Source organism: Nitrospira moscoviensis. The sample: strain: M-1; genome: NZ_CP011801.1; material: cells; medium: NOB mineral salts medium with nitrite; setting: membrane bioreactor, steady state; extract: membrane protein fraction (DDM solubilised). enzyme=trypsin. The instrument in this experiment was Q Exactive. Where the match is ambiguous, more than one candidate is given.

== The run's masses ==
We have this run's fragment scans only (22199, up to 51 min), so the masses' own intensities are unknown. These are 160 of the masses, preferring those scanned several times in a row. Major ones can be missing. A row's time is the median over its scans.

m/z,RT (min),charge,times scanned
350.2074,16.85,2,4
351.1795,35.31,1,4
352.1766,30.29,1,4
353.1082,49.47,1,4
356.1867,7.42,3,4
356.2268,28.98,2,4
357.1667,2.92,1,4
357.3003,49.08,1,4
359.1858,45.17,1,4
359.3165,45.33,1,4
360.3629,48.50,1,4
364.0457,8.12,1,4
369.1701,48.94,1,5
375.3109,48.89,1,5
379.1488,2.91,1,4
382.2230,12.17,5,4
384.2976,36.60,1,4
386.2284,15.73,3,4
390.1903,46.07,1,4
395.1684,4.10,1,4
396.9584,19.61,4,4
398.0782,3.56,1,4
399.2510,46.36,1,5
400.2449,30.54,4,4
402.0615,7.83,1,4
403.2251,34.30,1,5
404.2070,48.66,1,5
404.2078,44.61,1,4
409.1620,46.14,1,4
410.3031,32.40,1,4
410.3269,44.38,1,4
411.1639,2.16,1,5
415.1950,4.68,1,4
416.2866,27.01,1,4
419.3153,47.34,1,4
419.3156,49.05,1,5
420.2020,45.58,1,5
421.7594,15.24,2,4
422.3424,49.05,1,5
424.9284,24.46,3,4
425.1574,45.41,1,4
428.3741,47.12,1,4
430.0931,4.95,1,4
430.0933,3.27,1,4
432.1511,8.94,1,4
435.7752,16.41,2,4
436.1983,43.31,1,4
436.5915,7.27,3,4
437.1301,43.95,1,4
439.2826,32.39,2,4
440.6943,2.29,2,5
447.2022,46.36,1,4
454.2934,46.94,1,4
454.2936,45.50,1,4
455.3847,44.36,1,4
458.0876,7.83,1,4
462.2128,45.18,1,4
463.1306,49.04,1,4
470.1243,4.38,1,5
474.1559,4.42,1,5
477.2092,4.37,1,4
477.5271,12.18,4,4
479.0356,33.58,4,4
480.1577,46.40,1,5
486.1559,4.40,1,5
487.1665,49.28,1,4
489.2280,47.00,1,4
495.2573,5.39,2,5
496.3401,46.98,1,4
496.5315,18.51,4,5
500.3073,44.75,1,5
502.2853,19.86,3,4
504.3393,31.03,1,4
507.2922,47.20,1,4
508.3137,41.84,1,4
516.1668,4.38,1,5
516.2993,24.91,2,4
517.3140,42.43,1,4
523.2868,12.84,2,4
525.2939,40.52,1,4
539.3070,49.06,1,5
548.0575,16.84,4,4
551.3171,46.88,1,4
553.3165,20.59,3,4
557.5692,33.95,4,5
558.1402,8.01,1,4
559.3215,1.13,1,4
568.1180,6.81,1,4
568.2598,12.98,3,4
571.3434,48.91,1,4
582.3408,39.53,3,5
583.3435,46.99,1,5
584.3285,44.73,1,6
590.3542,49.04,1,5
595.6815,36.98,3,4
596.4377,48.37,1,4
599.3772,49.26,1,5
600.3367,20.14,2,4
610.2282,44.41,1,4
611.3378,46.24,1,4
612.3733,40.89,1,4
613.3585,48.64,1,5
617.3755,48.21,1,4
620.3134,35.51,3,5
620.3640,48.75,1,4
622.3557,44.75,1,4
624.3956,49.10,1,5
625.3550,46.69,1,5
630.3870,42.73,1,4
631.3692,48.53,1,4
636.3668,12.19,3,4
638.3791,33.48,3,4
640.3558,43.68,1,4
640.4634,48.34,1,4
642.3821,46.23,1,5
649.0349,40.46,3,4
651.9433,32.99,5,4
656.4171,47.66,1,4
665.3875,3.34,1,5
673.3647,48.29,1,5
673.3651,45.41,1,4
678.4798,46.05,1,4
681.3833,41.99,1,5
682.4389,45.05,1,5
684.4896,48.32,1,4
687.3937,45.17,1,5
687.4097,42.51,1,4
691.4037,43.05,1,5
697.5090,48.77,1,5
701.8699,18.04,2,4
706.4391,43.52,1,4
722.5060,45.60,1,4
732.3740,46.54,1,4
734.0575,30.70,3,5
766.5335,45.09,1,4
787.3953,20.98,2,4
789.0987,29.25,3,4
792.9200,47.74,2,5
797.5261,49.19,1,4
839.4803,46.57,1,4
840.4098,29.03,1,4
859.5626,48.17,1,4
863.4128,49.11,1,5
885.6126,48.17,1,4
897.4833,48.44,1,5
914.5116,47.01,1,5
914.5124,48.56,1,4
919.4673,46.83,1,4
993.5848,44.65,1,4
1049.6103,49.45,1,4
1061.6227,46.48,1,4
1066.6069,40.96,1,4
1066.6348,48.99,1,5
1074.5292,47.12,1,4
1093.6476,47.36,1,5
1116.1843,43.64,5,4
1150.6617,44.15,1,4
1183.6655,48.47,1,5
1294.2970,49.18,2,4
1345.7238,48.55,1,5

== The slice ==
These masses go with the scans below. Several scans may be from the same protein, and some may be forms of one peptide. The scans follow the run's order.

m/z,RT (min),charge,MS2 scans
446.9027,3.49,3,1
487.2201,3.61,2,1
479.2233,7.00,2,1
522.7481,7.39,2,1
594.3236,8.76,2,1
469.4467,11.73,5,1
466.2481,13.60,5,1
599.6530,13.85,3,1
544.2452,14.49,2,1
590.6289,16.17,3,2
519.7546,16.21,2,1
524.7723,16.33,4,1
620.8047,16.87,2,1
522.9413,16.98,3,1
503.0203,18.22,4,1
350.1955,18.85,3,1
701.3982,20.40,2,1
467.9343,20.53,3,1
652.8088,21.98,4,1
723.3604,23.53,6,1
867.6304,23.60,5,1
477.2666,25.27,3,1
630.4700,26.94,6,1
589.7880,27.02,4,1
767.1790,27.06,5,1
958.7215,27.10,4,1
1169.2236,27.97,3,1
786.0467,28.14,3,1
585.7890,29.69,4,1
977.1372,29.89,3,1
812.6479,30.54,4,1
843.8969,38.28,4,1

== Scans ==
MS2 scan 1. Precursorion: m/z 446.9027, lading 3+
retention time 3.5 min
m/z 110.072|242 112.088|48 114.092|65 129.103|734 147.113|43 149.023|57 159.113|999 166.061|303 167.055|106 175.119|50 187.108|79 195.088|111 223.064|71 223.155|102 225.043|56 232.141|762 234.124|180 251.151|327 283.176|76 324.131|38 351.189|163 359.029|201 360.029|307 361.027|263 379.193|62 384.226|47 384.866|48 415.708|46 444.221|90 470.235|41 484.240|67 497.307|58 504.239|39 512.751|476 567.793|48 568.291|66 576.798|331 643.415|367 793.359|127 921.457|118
Sequence: SVKGHETRPDGR, confident, 99%
Protein: Putative Nitrite oxidoreductase, alpha subunit (NITMOv2_4538, A0A0K2GJY5)
Peak assignments:
ion	m/z
imm H	110.072
imm R-NH3	112.088
a2	159.113
y1	175.119
b2	187.108
GH internal	195.088
y2	232.141
GHE internal	324.131
y6 2+	351.189
y10 3+	384.866
y7 2+	415.708
y4	444.221
TRPD internal	470.235
y8 2+	484.240
y9-NH3 2+	504.239
y9 2+	512.751
y10-H2O 2+	567.793
y10-H2O 2+ M+1	568.291
y10 2+	576.798

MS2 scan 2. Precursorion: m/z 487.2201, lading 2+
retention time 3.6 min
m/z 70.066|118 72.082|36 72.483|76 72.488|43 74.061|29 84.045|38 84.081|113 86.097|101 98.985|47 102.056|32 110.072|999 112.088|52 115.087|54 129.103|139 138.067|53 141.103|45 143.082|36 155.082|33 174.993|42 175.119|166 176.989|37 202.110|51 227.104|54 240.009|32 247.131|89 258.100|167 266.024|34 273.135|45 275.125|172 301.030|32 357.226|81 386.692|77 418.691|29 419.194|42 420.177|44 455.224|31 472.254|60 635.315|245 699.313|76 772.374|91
Sequence: HHYDM(+15.99)VR, confident, 98%
Protein: Putative Nitrite oxidoreductase, alpha subunit (NITMOv2_4538, A0A0K2GJY5)
Peak assignments:
ion	m/z
imm V	72.082
imm H	110.072
imm R-NH3	112.088
y1	175.119
a2	247.131
b2	275.125
y3-CH4SO	357.226
y6-CH4SO 2+	386.692
y6 2+	418.691
b3-H2O	420.177
y4-CH4SO	472.254
y5-CH4SO	635.315
y5	699.313
y6-CH4SO	772.374

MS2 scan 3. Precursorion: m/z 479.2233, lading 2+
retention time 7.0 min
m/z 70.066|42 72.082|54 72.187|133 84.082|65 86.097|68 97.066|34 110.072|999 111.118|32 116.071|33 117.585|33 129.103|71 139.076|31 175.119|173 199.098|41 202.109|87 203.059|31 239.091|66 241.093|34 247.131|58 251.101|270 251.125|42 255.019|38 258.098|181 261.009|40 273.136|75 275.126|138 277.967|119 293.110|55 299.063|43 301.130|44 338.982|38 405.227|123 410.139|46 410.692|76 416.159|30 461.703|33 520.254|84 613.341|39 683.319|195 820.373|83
Compared with scan 2, this peptide measures about 15.99 Da lighter. Shared peaks include scan 2's b2 and y1. Shifted by that mass, divided by the ion's charge: that scan's y5 to 683.319, y6 2+ to 410.692.
Sequence: HHYDMVR, confident, 99%
Protein: Putative Nitrite oxidoreductase, alpha subunit (NITMOv2_4538, A0A0K2GJY5)
Peak assignments:
ion	m/z
imm V	72.082
imm H	110.072
y1	175.119
a2	247.131
HY-CO internal	273.136
b2	275.126
HY internal	301.130
y3	405.227
YDM internal	410.139
y6 2+	410.692
HYD internal	416.159
y4	520.254
y5	683.319
y6	820.373

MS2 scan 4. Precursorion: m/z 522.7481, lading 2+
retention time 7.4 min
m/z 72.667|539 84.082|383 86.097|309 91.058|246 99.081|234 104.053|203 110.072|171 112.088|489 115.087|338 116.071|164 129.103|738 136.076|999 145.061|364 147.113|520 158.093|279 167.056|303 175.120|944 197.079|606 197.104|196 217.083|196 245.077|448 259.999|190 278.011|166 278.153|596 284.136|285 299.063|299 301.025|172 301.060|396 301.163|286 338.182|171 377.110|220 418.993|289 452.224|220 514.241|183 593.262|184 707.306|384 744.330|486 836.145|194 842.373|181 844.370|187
Sequence: SGRYENYR, confident, 99%
Protein: Putative Nitrite oxidoreductase, alpha subunit (NITMOv2_4538, A0A0K2GJY5)
Peak assignments:
ion	m/z
imm R-NH3	112.088
imm Y	136.076
b2	145.061
y1-NH3	158.093
y1	175.120
b3-NH3	284.136
b3	301.163
y2	338.182
y3	452.224
p-NH3 2+	514.241
b5	593.262
b6	707.306
y5	744.330

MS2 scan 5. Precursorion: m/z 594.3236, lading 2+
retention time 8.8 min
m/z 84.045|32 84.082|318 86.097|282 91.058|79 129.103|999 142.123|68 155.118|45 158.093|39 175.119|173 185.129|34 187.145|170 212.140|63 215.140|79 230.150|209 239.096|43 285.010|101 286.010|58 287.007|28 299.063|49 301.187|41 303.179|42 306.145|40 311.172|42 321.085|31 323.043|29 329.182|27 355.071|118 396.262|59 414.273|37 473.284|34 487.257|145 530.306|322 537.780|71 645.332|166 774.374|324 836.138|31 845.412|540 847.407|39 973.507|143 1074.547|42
Sequence: ITKAEDGGIGAR, confident, 99%
Protein: Putative Nitrite oxidoreductase, alpha subunit (NITMOv2_4538, A0A0K2GJY5)
Peak assignments:
ion	m/z
imm E-H2O	84.045
imm K-NH3	84.082
imm L/I	86.097
y1-NH3	158.093
y1	175.119
a2	187.145
TK-H2O internal	212.140
b2	215.140
TK internal	230.150
TKA internal	301.187
y3	303.179
KAE-H2O internal	311.172
KAE internal	329.182
b4-H2O	396.262
b4	414.273
y5	473.284
y10 2+	487.257
y6	530.306
y11 2+	537.780
y7	645.332
y8	774.374
y9	845.412
y10	973.507
y11	1074.547

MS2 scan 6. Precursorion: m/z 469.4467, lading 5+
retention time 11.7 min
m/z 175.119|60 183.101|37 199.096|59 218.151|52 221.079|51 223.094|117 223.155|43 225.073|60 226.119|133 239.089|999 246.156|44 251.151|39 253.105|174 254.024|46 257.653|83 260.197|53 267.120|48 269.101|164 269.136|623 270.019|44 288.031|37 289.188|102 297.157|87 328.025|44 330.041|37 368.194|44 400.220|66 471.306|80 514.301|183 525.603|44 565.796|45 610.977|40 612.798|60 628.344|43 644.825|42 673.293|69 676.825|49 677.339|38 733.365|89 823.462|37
Sequence: M(+15.99)DKRTPGVGEHQLHINPQAAK, fairly confident, 90%
Protein: Putative Nitrite oxidoreductase, alpha subunit (NITMOv2_4538, A0A0K2GJY5)
Peak assignments:
ion	m/z
y2	218.151
y5 2+	257.653
y3	289.188
y4-NH3	400.220
y5	514.301
b11 2+	612.798
y6	628.344
b12 2+	676.825
b13 2+	733.365

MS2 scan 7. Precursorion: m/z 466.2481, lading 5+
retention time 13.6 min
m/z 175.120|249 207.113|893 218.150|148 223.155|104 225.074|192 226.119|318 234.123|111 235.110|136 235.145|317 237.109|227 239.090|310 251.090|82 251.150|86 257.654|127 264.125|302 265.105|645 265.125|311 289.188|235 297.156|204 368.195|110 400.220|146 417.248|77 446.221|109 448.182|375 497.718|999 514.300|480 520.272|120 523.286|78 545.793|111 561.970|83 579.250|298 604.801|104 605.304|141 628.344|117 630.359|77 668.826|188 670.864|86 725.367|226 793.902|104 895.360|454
Against scan 6, this peptide measures about 15.99 Da lighter. Recurring here: scan 6's y2, y3, y5, y5 2+ and y6. Moved by the same mass, divided by the ion's charge: that scan's b11 2+ to 604.801, b12 2+ to 668.826, b13 2+ to 725.367.
Sequence: MDKRTPGVGEHQLHINPQAAK, fairly confident, 90%
Protein: Putative Nitrite oxidoreductase, alpha subunit (NITMOv2_4538, A0A0K2GJY5)
Peak assignments:
ion	m/z
y2	218.150
y5 2+	257.654
y3	289.188
PQA internal	297.156
PQAA internal	368.195
y4-NH3	400.220
y4	417.248
b12 3+	446.221
y5	514.300
b11 2+	604.801
b16 3+	605.304
y6	628.344
b12 2+	668.826
b13 2+	725.367
b14 2+	793.902

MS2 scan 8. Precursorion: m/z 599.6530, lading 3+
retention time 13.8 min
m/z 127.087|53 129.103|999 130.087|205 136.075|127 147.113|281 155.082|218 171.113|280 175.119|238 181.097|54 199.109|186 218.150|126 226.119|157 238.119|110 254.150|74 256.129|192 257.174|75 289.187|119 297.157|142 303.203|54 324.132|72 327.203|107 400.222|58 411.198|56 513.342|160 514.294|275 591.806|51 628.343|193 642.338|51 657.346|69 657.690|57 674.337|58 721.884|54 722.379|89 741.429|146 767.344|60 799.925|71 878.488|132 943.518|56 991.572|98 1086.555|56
Relative to scan 7, the neutral mass is about 530.27 Da lighter. The peaks in common include that scan's y2, y3, y5 and y6.
Sequence: TPGVGEHQLHINPQAAK, confident, 99%
Protein: Putative Nitrite oxidoreductase, alpha subunit (NITMOv2_4538, A0A0K2GJY5)
Peak assignments:
ion	m/z
PG-CO internal	127.087
y1-H2O	129.103
y1-NH3	130.087
y1	147.113
PG internal	155.082
a2	171.113
b2-H2O	181.097
b2	199.109
y2	218.150
PQ internal	226.119
b3-H2O	238.119
PGV internal	254.150
b3	256.129
y3	289.187
PQA internal	297.157
GEH internal	324.132
y4-NH3	400.222
NPQA internal	411.198
y5	514.294
y6	628.343
b12 2+	642.338
y13 2+	721.884
y7	741.429
y15 2+	799.925
y8	878.488
y9	991.572

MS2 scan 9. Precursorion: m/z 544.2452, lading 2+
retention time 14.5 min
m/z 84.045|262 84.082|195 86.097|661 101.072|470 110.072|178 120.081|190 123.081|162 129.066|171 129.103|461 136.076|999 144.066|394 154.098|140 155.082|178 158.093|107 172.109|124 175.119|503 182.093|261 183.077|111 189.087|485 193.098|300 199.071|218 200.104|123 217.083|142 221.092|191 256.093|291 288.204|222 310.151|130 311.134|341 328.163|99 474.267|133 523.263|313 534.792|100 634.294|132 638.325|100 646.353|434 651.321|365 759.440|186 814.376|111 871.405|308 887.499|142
Sequence: DTGYQSNFR, confident, 99%
Protein: Putative Nitrite oxidoreductase, alpha subunit (NITMOv2_4538, A0A0K2GJY5)
Peak assignments:
ion	m/z
imm Q-NH3	84.045
imm Q	101.072
imm F	120.081
imm Y	136.076
y1-NH3	158.093
y1	175.119
a2	189.087
b2-H2O	199.071
b2	217.083
b3-H2O	256.093
y4	523.263
y5-NH3	634.294
y5	651.321
y7	871.405

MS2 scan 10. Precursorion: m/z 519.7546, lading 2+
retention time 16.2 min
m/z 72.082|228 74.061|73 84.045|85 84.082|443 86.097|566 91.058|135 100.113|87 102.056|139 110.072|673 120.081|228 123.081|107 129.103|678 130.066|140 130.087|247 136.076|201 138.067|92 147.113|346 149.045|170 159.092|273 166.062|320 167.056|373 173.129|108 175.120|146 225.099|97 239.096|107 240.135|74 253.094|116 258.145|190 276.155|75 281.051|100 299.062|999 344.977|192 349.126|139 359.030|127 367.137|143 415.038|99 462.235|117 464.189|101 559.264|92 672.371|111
Sequence: (+27.99)-HSNPLWEK, fairly confident, 85% / something unlisted, doubtful, 15%
Protein: Putative Nitrite oxidoreductase, alpha subunit (NITMOv2_4538, A0A0K2GJY5)
Peak assignments:
ion	m/z
imm E-H2O	84.045
imm K-NH3	84.082
imm L/I	86.097
imm E	102.056
imm H	110.072
y1-H2O	129.103
y1-NH3	130.087
a1	138.067
y1	147.113
imm W	159.092
b1	166.062
a2	225.099
b2	253.094
y2-H2O	258.145
y2	276.155
b3-H2O	349.126
b3	367.137
y3	462.235
b4	464.189
b5-H2O	559.264
y5	672.371

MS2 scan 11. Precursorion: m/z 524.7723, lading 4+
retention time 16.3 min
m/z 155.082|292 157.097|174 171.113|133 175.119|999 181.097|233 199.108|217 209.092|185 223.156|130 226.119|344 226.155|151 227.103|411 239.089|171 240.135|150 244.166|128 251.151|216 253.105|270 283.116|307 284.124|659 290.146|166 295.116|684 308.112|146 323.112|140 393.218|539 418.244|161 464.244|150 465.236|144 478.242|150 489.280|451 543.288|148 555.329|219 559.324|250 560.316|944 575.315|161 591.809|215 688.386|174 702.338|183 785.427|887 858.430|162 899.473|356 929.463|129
Sequence: (+27.99)-TPGVGEHQLHINPQAAKDR, fairly confident, 85% / something unlisted, doubtful, 15%
Protein: Putative Nitrite oxidoreductase, alpha subunit (NITMOv2_4538, A0A0K2GJY5)
Peak assignments:
ion	m/z
PG internal	155.082
GV internal	157.097
y1	175.119
a2	199.108
b2-H2O	209.092
LH-CO internal	223.156
PQ internal	226.119
b2	227.103
LH internal	251.151
b3	284.124
y2	290.146
y7 2+	393.218
y3	418.244
y4	489.280
y5-NH3	543.288
y5	560.316
y10 2+	575.315
y7	785.427
y8	899.473

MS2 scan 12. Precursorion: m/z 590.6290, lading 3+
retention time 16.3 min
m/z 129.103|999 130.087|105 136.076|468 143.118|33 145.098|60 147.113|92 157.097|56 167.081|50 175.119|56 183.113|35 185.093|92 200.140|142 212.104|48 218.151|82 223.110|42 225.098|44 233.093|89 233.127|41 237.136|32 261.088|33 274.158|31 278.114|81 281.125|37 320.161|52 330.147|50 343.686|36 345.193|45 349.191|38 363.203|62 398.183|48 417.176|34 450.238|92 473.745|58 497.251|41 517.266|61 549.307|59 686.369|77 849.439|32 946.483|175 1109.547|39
Sequence: AKYNPSYPYHVTMAK, confident, 99%
Protein: Putative Nitrite oxidoreductase, alpha subunit (NITMOv2_4538, A0A0K2GJY5)
Peak assignments:
ion	m/z
y1-H2O	129.103
y1-NH3	130.087
imm Y	136.076
y1	147.113
PS-CO internal	157.097
PS-H2O internal	167.081
b2-NH3	183.113
PS internal	185.093
b2	200.140
NP internal	212.104
y2	218.151
HV internal	237.136
YN internal	278.114
y6 2+	343.686
b3-H2O	345.193
y3	349.191
b3	363.203
PYH internal	398.183
y4	450.238
y8 2+	473.745
PYHV internal	497.251
y5	549.307
y6	686.369
y8	946.483
y9	1109.547

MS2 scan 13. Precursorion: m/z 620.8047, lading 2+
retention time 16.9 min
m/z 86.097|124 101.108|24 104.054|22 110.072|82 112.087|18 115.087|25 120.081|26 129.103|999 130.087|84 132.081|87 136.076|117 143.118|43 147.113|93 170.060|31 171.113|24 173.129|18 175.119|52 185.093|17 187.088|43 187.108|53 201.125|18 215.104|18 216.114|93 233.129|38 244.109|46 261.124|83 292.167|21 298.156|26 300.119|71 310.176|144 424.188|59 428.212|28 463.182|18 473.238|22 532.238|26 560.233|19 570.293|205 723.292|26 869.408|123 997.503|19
Sequence: GWKPSDPYYK, confident, 99%
Protein: Putative Nitrite oxidoreductase, alpha subunit (NITMOv2_4538, A0A0K2GJY5)
Peak assignments:
ion	m/z
imm K	101.108
y1-H2O	129.103
y1-NH3	130.087
imm Y	136.076
y1	147.113
a2	216.114
b2	244.109
y2-H2O	292.167
PSD internal	300.119
y2	310.176
PYY internal	424.188
KPSD internal	428.212
SDPY internal	463.182
y3	473.238
PSDPY internal	560.233
y4	570.293
y7	869.408
y8	997.503

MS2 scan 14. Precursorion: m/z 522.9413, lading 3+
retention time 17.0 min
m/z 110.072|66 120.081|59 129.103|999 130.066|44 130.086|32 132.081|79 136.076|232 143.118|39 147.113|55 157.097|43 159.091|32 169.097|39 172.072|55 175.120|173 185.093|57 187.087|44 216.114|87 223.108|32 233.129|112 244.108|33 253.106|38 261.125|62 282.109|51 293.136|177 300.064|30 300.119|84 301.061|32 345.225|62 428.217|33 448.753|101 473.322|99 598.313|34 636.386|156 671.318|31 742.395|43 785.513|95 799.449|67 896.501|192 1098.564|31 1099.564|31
Compared with scan 13, the neutral mass is about 326.21 Da heavier. The peaks in common include that scan's b2. Shifted by that mass: that scan's y1 to 473.322 (y4 here), y2 to 636.386 (y5 here), y3 to 799.449 (y6 here), y4 to 896.501 (y7 here).
Sequence: GWKPSDPYYKVAR, confident, 99%
Protein: Putative Nitrite oxidoreductase, alpha subunit (NITMOv2_4538, A0A0K2GJY5)
Peak assignments:
ion	m/z
imm Y	136.076
imm W	159.091
y1	175.120
a2	216.114
b2	244.108
PSD-H2O internal	282.109
PSD internal	300.119
y3	345.225
KPSD internal	428.217
y7 2+	448.753
y4	473.322
y10 2+	598.313
y5	636.386
b6	671.318
y6	799.449
y7	896.501
y9	1098.564
y9 M+1	1099.564

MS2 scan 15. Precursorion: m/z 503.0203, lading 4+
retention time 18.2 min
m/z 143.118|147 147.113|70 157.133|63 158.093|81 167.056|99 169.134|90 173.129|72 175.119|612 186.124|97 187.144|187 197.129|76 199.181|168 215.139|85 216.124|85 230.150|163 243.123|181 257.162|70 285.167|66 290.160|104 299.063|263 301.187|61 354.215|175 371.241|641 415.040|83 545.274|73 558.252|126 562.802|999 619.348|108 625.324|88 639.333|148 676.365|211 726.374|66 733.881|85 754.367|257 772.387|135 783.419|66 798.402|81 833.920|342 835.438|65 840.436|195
Sequence: ITKAEDGGIGARGPWEPVR, confident, 99%
Protein: Putative Nitrite oxidoreductase, alpha subunit (NITMOv2_4538, A0A0K2GJY5)
Peak assignments:
ion	m/z
y1-NH3	158.093
y1	175.119
y3 2+	186.124
a2	187.144
b2-H2O	197.129
b2	215.139
TK internal	230.150
y2-NH3	257.162
GAR internal	285.167
TKA internal	301.187
y3-NH3	354.215
y3	371.241
y10 2+	562.802
y11 2+	619.348
y13 2+	676.365
y14 2+	733.881
b8	772.387
y6	783.419
y15 2+	798.402
y16 2+	833.920
y7	840.436

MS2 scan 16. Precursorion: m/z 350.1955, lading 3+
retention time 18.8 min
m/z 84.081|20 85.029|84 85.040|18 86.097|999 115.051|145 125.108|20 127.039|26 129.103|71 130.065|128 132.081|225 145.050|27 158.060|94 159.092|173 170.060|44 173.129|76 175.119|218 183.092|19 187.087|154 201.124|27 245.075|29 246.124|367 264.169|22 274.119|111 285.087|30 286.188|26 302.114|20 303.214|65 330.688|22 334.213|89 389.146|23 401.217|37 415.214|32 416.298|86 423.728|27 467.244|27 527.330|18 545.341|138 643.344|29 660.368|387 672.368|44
Sequence: LSWDEIKR at M+2, confident, 99%
Protein: Putative Nitrite oxidoreductase, alpha subunit (NITMOv2_4538, A0A0K2GJY5)
Peak assignments:
ion	m/z
imm K-NH3	84.081
imm L/I	86.097
imm W	159.092
a2	173.129
y1	175.119
b2	201.124
DE internal	245.075
SW-CO internal	246.124
y4-H2O 2+	264.169
SW internal	274.119
y2-NH3	286.188
WD internal	302.114
y2	303.214
y5 2+	330.688
SWD internal	389.146
y6-NH3 2+	415.214
y3	416.298
y6 2+	423.728
y7 2+	467.244
y4-H2O	527.330
y4	545.341
y5-NH3	643.344
y5	660.368

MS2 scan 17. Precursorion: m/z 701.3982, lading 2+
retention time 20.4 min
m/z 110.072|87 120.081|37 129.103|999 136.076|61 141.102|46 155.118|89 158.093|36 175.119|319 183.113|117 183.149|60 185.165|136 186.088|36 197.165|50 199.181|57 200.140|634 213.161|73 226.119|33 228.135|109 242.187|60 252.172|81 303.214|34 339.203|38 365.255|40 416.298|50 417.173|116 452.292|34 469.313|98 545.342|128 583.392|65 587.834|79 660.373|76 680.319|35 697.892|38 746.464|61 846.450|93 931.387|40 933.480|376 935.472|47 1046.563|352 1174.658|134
Sequence: NIKLSWDEIKR, confident, 99%
Protein: Putative Nitrite oxidoreductase, alpha subunit (NITMOv2_4538, A0A0K2GJY5)
Peak assignments:
ion	m/z
y1-NH3	158.093
y1	175.119
a2	200.140
b2	228.135
IK internal	242.187
y2	303.214
b3-NH3	339.203
y3	416.298
b4-NH3	452.292
b4	469.313
y4	545.342
y9 2+	587.834
y5	660.373
y6	846.450
y7	933.480
y8	1046.563
y9	1174.658

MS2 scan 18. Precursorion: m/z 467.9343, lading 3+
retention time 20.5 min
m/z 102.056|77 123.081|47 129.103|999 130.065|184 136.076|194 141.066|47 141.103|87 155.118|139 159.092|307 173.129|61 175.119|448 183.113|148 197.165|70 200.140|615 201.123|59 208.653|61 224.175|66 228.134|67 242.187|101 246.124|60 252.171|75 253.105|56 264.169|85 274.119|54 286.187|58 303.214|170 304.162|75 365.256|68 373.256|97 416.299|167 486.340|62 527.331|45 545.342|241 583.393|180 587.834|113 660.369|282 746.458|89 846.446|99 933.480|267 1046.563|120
The same neutral mass as scan 17, in a different charge state and at about the same time. The peaks in common include scan 17's y2, y3, y4, y5, y6, y7, y8 and y9 2+.
Sequence: NIKLSWDEIKR, confident, 99%
Protein: Putative Nitrite oxidoreductase, alpha subunit (NITMOv2_4538, A0A0K2GJY5)
Peak assignments:
ion	m/z
imm E	102.056
imm W	159.092
LS-CO internal	173.129
y1	175.119
LS-H2O internal	183.113
a2	200.140
LS internal	201.123
y3 2+	208.653
b2	228.134
IK internal	242.187
SW-CO internal	246.124
y4-H2O 2+	264.169
SW internal	274.119
y2-NH3	286.187
y2	303.214
y3	416.299
y4-H2O	527.331
y4	545.342
y9 2+	587.834
y5	660.369
y6	846.446
y7	933.480
y8	1046.563

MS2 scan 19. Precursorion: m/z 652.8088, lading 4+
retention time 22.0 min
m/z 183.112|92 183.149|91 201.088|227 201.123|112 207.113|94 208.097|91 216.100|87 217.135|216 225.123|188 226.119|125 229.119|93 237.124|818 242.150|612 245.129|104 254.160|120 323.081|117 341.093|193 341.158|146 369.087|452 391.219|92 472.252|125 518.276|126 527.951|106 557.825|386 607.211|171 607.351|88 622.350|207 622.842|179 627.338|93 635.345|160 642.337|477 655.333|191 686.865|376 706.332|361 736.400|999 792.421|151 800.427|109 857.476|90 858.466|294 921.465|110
Sequence: TYPRHPFWEETNESKPM(+15.99)WTR, tentative, 60% / something unlisted, tentative, 40%
Protein: Putative Nitrite oxidoreductase, alpha subunit (NITMOv2_4538, A0A0K2GJY5), if the peptide is right
Peak assignments:
ion	m/z
a2	237.124
b4	518.276
a5	627.338
y5-CH4SO	642.337
b5	655.333
y5	706.332
y7	921.465

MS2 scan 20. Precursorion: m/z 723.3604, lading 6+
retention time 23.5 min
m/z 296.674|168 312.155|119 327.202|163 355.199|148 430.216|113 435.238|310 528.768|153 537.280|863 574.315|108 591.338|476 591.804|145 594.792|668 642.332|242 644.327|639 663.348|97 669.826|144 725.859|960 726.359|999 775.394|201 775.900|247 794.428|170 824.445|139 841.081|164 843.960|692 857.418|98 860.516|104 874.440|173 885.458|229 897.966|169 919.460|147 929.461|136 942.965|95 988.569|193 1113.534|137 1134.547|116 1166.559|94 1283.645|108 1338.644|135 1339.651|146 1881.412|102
Sequence: TPGVGEHQLHINPQAAKDRGINDGDYVYVDGNPVDRPYR at M+2, leaning, 65% / TPGVGEHQLHINPQAAKDRGIN(+0.98)DGDYVYVDGNPVDRPYR at M+1, doubtful, 15% / TPGVGEHQLHINPQ(+0.98)AAKDRGINDGDYVYVDGNPVDRPYR at M+1, doubtful, 5%
Protein: Putative Nitrite oxidoreductase, alpha subunit (NITMOv2_4538, A0A0K2GJY5)
Peak assignments for the leading candidate:
ion	m/z
PVD internal	312.155
a4	327.202
b4	355.199
y3	435.238
b10 2+	528.768
y9 2+	537.280
y4-NH3	574.315
y4	591.338
y10 2+	594.792
b12 2+	642.332
y11 2+	644.327
y12 2+	725.859
y12 2+ M+1	726.359
y13 2+	775.394
y13 2+ M+1	775.900
b25 3+	874.440
y7-NH3	885.458
b9	919.460
b12	1283.645

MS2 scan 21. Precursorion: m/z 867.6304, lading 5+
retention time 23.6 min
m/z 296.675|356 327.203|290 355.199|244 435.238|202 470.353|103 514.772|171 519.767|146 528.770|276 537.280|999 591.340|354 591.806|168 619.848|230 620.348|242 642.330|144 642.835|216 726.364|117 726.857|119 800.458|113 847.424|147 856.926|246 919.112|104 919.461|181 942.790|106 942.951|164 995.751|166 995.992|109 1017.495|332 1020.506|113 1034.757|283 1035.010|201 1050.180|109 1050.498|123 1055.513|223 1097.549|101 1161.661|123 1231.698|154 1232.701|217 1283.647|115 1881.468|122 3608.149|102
Sequence: TPGVGEHQLHINPQAAKDRGINDGDYVYVDGNPVDRPYR at M+1, leaning, 65% / TPGVGEHQLHINPQAAKDRGIN(+0.98)DGDYVYVDGNPVDRPYR, doubtful, 15% / TPGVGEHQLHINPQ(+0.98)AAKDRGINDGDYVYVDGNPVDRPYR, doubtful, 5%
Protein: Putative Nitrite oxidoreductase, alpha subunit (NITMOv2_4538, A0A0K2GJY5)
Peak assignments for the leading candidate:
ion	m/z
a4	327.203
b4	355.199
y3	435.238
b10-H2O 2+	519.767
b10 2+	528.770
y9 2+	537.280
y4	591.340
b12 2+	642.330
b12 2+ M+1	642.835
y14 2+	856.926
b9	919.461
y16 2+	942.951
y27 3+	1017.495
y28 3+	1055.513
b12	1283.647

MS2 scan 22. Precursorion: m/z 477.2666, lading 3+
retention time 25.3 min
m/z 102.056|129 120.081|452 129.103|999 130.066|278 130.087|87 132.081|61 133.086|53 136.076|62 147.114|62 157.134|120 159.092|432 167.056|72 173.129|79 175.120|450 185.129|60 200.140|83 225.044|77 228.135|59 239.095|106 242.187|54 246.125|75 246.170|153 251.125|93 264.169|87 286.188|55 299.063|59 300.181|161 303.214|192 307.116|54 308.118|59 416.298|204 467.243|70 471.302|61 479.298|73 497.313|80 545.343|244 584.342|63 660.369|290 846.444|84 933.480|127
Relative to scan 17, the neutral mass is about 28.00 Da heavier. Shared peaks include scan 17's y1, y2, y3, y4, y5, y6 and y7. Moved by the same mass: scan 17's b4 to 497.313.
Sequence: (+27.99)-NIKLSWDEIKR, leaning, 70% / something unlisted, doubtful, 30%
Protein: Putative Nitrite oxidoreductase, alpha subunit (NITMOv2_4538, A0A0K2GJY5), if the peptide is right
Peak assignments:
ion	m/z
imm E	102.056
imm W	159.092
y1	175.120
y3-NH3 2+	200.140
a2	228.135
IK internal	242.187
y4-H2O 2+	264.169
y2-NH3	286.188
y2	303.214
y3	416.298
y7 2+	467.243
b4-H2O	479.298
b4	497.313
y4	545.343
b5	584.342
y5	660.369
y6	846.444
y7	933.480

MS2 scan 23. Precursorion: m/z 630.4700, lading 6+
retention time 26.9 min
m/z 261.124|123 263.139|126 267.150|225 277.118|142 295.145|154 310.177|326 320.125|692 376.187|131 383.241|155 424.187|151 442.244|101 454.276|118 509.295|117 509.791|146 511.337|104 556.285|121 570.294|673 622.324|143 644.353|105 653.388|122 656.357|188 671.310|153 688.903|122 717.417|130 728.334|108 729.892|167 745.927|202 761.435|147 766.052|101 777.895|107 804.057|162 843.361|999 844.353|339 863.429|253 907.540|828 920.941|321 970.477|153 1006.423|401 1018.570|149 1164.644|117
Sequence: DRGINDGDYVYVDGNPVDRPYRGWKPSDPYYK at M+1, leaning, 80% / DRGINDGDYVYVDGN(+0.98)PVDRPYRGWKPSDPYYK, doubtful, 10%
Protein: Putative Nitrite oxidoreductase, alpha subunit (NITMOv2_4538, A0A0K2GJY5)
Peak assignments for the leading candidate:
ion	m/z
y2	310.177
PYY internal	424.187
b4	442.244
b5	556.285
y4	570.294
b6	671.310
b7	728.334
y20 3+	804.057
b8	843.361
b9	1006.423

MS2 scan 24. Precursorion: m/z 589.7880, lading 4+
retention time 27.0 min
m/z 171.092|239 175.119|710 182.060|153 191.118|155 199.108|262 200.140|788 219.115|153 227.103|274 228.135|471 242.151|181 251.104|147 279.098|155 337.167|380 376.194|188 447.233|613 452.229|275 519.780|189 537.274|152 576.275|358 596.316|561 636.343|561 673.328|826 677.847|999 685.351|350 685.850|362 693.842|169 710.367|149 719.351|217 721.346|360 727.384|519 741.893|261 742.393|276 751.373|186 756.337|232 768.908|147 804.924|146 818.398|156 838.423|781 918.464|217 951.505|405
Sequence: MKDYFAM(+15.99)VYANRVDVYAQR, fairly confident, 85% / something unlisted, doubtful, 15%
Protein: Putative Nitrite oxidoreductase, alpha subunit (NITMOv2_4538, A0A0K2GJY5)
Peak assignments:
ion	m/z
y1	175.119
y6 2+	376.194
y11 3+	452.229
y4	537.274
y10 2+	596.316
y5	636.343
y11 2+	677.847
y12 2+	727.384
y6	751.373
b6	756.337

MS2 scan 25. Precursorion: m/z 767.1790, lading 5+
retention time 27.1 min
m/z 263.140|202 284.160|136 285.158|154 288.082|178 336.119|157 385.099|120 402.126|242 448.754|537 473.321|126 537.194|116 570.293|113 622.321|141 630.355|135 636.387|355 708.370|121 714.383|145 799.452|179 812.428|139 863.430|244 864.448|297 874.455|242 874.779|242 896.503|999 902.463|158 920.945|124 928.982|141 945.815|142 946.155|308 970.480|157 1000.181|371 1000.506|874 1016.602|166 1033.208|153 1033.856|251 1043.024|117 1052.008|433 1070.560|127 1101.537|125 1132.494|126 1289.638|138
Compared with scan 14, the neutral mass is about 2265.06 Da heavier. Recurring here: scan 14's y4, y5, y6, y7 and y7 2+.
Sequence: GINDGDYVYVDGNPVDRPYRGWKPSDPYYKVAR, fairly confident, 90%
Protein: Putative Nitrite oxidoreductase, alpha subunit (NITMOv2_4538, A0A0K2GJY5)
Peak assignments:
ion	m/z
b3	285.158
DGD internal	288.082
GDY internal	336.119
NDGD internal	402.126
y7 2+	448.754
y4	473.321
y5	636.387
y6	799.452
y22 3+	874.455
y7	896.503
y24 3+	945.815
y24 3+ M+1	946.155
y25 3+	1000.181
y25 3+ M+1	1000.506
y26 3+	1033.208

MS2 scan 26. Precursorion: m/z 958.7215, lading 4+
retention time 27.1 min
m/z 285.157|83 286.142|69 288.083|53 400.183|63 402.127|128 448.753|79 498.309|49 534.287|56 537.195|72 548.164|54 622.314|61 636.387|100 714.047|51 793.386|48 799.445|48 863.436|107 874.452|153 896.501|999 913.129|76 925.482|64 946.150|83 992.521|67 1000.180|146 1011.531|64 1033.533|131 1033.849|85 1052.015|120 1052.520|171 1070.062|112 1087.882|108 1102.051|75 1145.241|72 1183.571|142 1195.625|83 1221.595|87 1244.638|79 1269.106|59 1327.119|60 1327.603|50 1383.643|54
Same neutral mass as scan 25, at another charge and at about the same time. The peaks in common include scan 25's b3, y5, y6, y7, y7 2+, y22 3+ and y25 3+.
Sequence: GINDGDYVYVDGNPVDRPYRGWKPSDPYYKVAR, fairly confident, 90%
Protein: Putative Nitrite oxidoreductase, alpha subunit (NITMOv2_4538, A0A0K2GJY5)
Peak assignments:
ion	m/z
b3	285.157
DGD internal	288.083
b4	400.183
NDGD internal	402.127
y7 2+	448.753
y5	636.387
y6	799.445
y22 3+	874.452
y7	896.501
y25 3+	1000.180
y8	1011.531
y17 2+	1070.062
y10	1195.625

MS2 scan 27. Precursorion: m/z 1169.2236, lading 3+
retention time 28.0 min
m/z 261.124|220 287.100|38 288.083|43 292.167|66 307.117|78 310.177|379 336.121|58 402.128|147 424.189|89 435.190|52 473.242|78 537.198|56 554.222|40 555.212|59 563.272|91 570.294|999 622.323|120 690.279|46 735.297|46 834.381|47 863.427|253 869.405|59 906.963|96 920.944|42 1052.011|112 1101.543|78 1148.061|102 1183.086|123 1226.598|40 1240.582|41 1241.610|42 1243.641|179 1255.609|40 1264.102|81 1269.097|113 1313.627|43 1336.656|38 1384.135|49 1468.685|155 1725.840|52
Relative to scan 26, this peptide measures about 326.21 Da lighter. Moved by the same mass, divided by the ion's charge: that scan's y5 to 310.177 (y2 here), y6 to 473.242 (y3 here), y7 to 570.294 (y4 here), y10 to 869.405 (y7 here), y17 2+ to 906.963 (y14 2+ here).
Sequence: GINDGDYVYVDGNPVDRPYRGWKPSDPYYK, fairly confident, 90%
Protein: Putative Nitrite oxidoreductase, alpha subunit (NITMOv2_4538, A0A0K2GJY5)
Peak assignments:
ion	m/z
PY internal	261.124
NDG internal	287.100
DGD internal	288.083
y2-H2O	292.167
y2	310.177
GDY internal	336.121
NDGD internal	402.128
PYY internal	424.189
GDYV internal	435.190
y3	473.242
b6-H2O	554.222
YRGW internal	563.272
y4	570.294
b7	735.297
y7	869.405
y14 2+	906.963
y19 2+	1148.061
y22 2+	1336.656
b26 2+	1468.685

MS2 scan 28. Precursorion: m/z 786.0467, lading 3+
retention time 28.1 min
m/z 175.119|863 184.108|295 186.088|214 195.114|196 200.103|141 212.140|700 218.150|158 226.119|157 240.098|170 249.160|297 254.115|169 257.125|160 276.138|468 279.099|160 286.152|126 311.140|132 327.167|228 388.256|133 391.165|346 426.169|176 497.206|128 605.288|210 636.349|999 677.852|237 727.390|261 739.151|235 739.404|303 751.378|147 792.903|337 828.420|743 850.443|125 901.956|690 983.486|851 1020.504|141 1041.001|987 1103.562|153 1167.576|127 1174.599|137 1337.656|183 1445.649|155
The same neutral mass as scan 24, in a different charge state. A modification may sit on another residue here, which would move the fragments between the two sites. Shared peaks include scan 24's y1, y5, y6 and y11 2+.
Sequence: M(+15.99)KDYFAMVYANRVDVYAQR, confident, 99%
Protein: Putative Nitrite oxidoreductase, alpha subunit (NITMOv2_4538, A0A0K2GJY5)
Peak assignments:
ion	m/z
y1	175.119
AN internal	186.088
AQ internal	200.103
b2-CH4SO	212.140
b2	276.138
DY internal	279.099
y2-NH3	286.152
YF internal	311.140
b3-CH4SO	327.167
b3	391.165
DYF internal	426.169
DYFA internal	497.206
y5	636.349
y11 2+	677.852
y6	751.378
y13 2+	792.903
y14 2+	828.420
y7	850.443
y15 2+	901.956
y16 2+	983.486
y17 2+	1041.001
y9-NH3	1103.562
y10-NH3	1174.599
y11-NH3	1337.656

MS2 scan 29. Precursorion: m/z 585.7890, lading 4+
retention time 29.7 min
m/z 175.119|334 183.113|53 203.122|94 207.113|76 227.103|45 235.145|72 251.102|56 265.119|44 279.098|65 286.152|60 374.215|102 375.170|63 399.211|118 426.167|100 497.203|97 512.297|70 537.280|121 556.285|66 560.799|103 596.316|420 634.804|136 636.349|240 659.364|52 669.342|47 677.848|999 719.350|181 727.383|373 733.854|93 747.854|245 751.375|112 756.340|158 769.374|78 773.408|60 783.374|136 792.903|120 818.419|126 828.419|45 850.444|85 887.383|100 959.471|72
Relative to scan 28, this peptide measures about 15.99 Da lighter. Recurring here: that scan's y1, y5, y6, y7, y11 2+, y13 2+ and y14 2+. Moved by the same mass: scan 28's b3 to 375.170.
Sequence: MKDYFAMVYANRVDVYAQR, confident, 99%
Protein: Putative Nitrite oxidoreductase, alpha subunit (NITMOv2_4538, A0A0K2GJY5)
Peak assignments:
ion	m/z
y1	175.119
DY-CO internal	251.102
DY internal	279.098
y2-NH3	286.152
y3	374.215
b3	375.170
DYF internal	426.167
DYFA internal	497.203
y4	537.280
y9 2+	560.799
y10 2+	596.316
y5	636.349
y11-NH3 2+	669.342
y11 2+	677.848
y12 2+	727.383
y6	751.375
b6	756.340
y13 2+	792.903
y14 2+	828.419
y7	850.444
b7	887.383
Likely also present: SGRYENYRIEPEAIEYGENFISHR, charge 5, m/z 586.69; its peaks: y3 399.211, y4 512.297, y5 659.364, y6 773.408, y8 959.471

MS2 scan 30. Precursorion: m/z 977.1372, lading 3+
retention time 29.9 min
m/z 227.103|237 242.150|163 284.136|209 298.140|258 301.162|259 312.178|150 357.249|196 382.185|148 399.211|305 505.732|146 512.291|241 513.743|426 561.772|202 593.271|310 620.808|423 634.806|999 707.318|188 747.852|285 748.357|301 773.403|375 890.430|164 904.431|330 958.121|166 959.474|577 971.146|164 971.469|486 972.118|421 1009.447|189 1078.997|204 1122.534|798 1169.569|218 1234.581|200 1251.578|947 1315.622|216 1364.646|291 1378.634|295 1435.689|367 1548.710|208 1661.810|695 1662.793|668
Against scan 4, this peptide measures about 1884.91 Da heavier. Recurring here: that scan's b3, b5 and b6.
Sequence: SGRYENYRIEPEAIEYGENFISHR, confident, 99%
Protein: Putative Nitrite oxidoreductase, alpha subunit (NITMOv2_4538, A0A0K2GJY5)
Peak assignments:
ion	m/z
EP internal	227.103
b3-NH3	284.136
PEA internal	298.140
b3	301.162
y2	312.178
y3-NH3	382.185
y3	399.211
y4	512.291
b8 2+	513.743
y9 2+	561.772
b5	593.271
b10 2+	634.806
b6	707.318
b12 2+	747.852
b12 2+ M+1	748.357
y6	773.403
b15 2+	904.431
y8	959.474
p-H2O 3+	971.146
p-NH3 3+	971.469
b8-NH3	1009.447
b18 2+	1078.997
y9	1122.534
y10	1251.578
y11	1364.646
y12	1435.689
b13-NH3	1548.710
y14	1661.810

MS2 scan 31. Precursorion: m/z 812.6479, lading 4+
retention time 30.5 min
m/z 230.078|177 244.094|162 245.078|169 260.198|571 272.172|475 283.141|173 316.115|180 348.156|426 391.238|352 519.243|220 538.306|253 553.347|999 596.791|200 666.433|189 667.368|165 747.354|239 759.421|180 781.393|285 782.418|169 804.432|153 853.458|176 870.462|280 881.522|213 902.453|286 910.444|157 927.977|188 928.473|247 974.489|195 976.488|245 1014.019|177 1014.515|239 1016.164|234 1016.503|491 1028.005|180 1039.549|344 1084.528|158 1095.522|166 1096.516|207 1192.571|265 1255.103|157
Sequence: AEDGGIGARGPWEPVRTGFTPGQENEFMIK at M+1, fairly confident, 90%
Protein: Putative Nitrite oxidoreductase, alpha subunit (NITMOv2_4538, A0A0K2GJY5)
Peak assignments:
ion	m/z
DGG internal	230.078
y2	260.198
PGQ internal	283.141
b3	316.115
y3	391.238
y4	538.306
y10 2+	596.791
y6	781.393
y7	910.444
y28 3+	1016.164
y28 3+ M+1	1016.503
b20 2+	1028.005
y9	1095.522
b22-NH3 2+	1096.516
y10	1192.571

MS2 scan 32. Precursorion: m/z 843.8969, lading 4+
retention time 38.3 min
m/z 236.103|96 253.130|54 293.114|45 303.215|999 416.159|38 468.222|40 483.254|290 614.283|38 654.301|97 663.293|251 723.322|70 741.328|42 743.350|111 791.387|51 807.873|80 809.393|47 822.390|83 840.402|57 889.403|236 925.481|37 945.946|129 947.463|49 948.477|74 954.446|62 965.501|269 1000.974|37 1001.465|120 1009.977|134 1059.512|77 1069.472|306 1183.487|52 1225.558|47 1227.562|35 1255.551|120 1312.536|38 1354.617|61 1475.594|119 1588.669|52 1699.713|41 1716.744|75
Sequence: VH(+15.99)SQWSVNDWVQIYESNFGDPYRMDKR, leaning, 75% / something unlisted, doubtful, 25%
Protein: Putative Nitrite oxidoreductase, alpha subunit (NITMOv2_4538, A0A0K2GJY5), if the peptide is right
Peak assignments:
ion	m/z
b2	253.130
YE internal	293.114
y2	303.215
NDW internal	416.159
b4	468.222
y7 2+	483.254
b5	654.301
PYRMD internal	663.293
b6-H2O	723.322
b6	741.328
y12 2+	743.350
PYRMDK internal	791.387
y13 2+	807.873
b7-H2O	822.390
b7	840.402
y14 2+	889.403
y15 2+	945.946
y7-NH3	948.477
b8	954.446
y7	965.501
y16-H2O 2+	1000.974
y16-NH3 2+	1001.465
y16 2+	1009.977
y17 2+	1059.512
b9	1069.472
a10	1227.562
b10	1255.551
b11	1354.617

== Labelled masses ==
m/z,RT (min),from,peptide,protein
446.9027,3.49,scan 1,SVKGHETRPDGR,"Putative Nitrite oxidoreductase, alpha subunit (A0A0K2GJY5)"
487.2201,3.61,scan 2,HHYDM(+15.99)VR,"Putative Nitrite oxidoreductase, alpha subunit (A0A0K2GJY5)"
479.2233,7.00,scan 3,HHYDMVR,"Putative Nitrite oxidoreductase, alpha subunit (A0A0K2GJY5)"
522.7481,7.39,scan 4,SGRYENYR,"Putative Nitrite oxidoreductase, alpha subunit (A0A0K2GJY5)"
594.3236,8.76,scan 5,ITKAEDGGIGAR,"Putative Nitrite oxidoreductase, alpha subunit (A0A0K2GJY5)"
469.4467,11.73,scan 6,M(+15.99)DKRTPGVGEHQLHINPQAAK,"Putative Nitrite oxidoreductase, alpha subunit (A0A0K2GJY5)"
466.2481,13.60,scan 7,MDKRTPGVGEHQLHINPQAAK,"Putative Nitrite oxidoreductase, alpha subunit (A0A0K2GJY5)"
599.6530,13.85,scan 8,TPGVGEHQLHINPQAAK,"Putative Nitrite oxidoreductase, alpha subunit (A0A0K2GJY5)"
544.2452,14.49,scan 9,DTGYQSNFR,"Putative Nitrite oxidoreductase, alpha subunit (A0A0K2GJY5)"
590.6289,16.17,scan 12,AKYNPSYPYHVTMAK,"Putative Nitrite oxidoreductase, alpha subunit (A0A0K2GJY5)"
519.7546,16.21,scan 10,(+27.99)-HSNPLWEK,"Putative Nitrite oxidoreductase, alpha subunit (A0A0K2GJY5)"
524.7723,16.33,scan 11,(+27.99)-TPGVGEHQLHINPQAAKDR,"Putative Nitrite oxidoreductase, alpha subunit (A0A0K2GJY5)"
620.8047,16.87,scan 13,GWKPSDPYYK,"Putative Nitrite oxidoreductase, alpha subunit (A0A0K2GJY5)"
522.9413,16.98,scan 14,GWKPSDPYYKVAR,"Putative Nitrite oxidoreductase, alpha subunit (A0A0K2GJY5)"
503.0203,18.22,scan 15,ITKAEDGGIGARGPWEPVR,"Putative Nitrite oxidoreductase, alpha subunit (A0A0K2GJY5)"
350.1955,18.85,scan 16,LSWDEIKR at M+2,"Putative Nitrite oxidoreductase, alpha subunit (A0A0K2GJY5)"
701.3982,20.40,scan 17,NIKLSWDEIKR,"Putative Nitrite oxidoreductase, alpha subunit (A0A0K2GJY5)"
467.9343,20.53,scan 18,NIKLSWDEIKR,"Putative Nitrite oxidoreductase, alpha subunit (A0A0K2GJY5)"
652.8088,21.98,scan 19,TYPRHPFWEETNESKPM(+15.99)WTR (uncertain),"Putative Nitrite oxidoreductase, alpha subunit (A0A0K2GJY5), if the peptide is right"
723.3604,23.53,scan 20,TPGVGEHQLHINPQAAKDRGINDGDYVYVDGNPVDRPYR at M+2 (uncertain),"Putative Nitrite oxidoreductase, alpha subunit (A0A0K2GJY5)"
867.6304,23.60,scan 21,TPGVGEHQLHINPQAAKDRGINDGDYVYVDGNPVDRPYR at M+1 (uncertain),"Putative Nitrite oxidoreductase, alpha subunit (A0A0K2GJY5)"
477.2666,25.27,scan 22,(+27.99)-NIKLSWDEIKR (uncertain),"Putative Nitrite oxidoreductase, alpha subunit (A0A0K2GJY5), if the peptide is right"
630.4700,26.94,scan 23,DRGINDGDYVYVDGNPVDRPYRGWKPSDPYYK at M+1 (uncertain),"Putative Nitrite oxidoreductase, alpha subunit (A0A0K2GJY5)"
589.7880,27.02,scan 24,MKDYFAM(+15.99)VYANRVDVYAQR,"Putative Nitrite oxidoreductase, alpha subunit (A0A0K2GJY5)"
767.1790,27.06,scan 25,GINDGDYVYVDGNPVDRPYRGWKPSDPYYKVAR,"Putative Nitrite oxidoreductase, alpha subunit (A0A0K2GJY5)"
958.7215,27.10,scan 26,GINDGDYVYVDGNPVDRPYRGWKPSDPYYKVAR,"Putative Nitrite oxidoreductase, alpha subunit (A0A0K2GJY5)"
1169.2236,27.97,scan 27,GINDGDYVYVDGNPVDRPYRGWKPSDPYYK,"Putative Nitrite oxidoreductase, alpha subunit (A0A0K2GJY5)"
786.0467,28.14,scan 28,M(+15.99)KDYFAMVYANRVDVYAQR,"Putative Nitrite oxidoreductase, alpha subunit (A0A0K2GJY5)"
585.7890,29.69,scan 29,MKDYFAMVYANRVDVYAQR,"Putative Nitrite oxidoreductase, alpha subunit (A0A0K2GJY5)"
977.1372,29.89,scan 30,SGRYENYRIEPEAIEYGENFISHR,"Putative Nitrite oxidoreductase, alpha subunit (A0A0K2GJY5)"
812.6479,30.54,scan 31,AEDGGIGARGPWEPVRTGFTPGQENEFMIK at M+1,"Putative Nitrite oxidoreductase, alpha subunit (A0A0K2GJY5)"
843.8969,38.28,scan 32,VH(+15.99)SQWSVNDWVQIYESNFGDPYRMDKR (uncertain),"Putative Nitrite oxidoreductase, alpha subunit (A0A0K2GJY5), if the peptide is right"

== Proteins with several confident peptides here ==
- Scans 1, 2, 3, 4, 5, 6, 7, 8, 9, 10, 11, 12, 13, 14, 15, 16, 17, 18, 20, 21, 23, 24, 25, 26, 27, 28, 29, 30 and 31: 22 peptides of Putative Nitrite oxidoreductase, alpha subunit (NITMOv2_4538, A0A0K2GJY5). These scans cover residues 663-669, 754-772, 821-844, 885-903, 941-996, 1001-1015, 1025-1036, 1041-1049 and 1102-1134 of its 1145 residues. Scans 19, 22 and 32 may belong here too.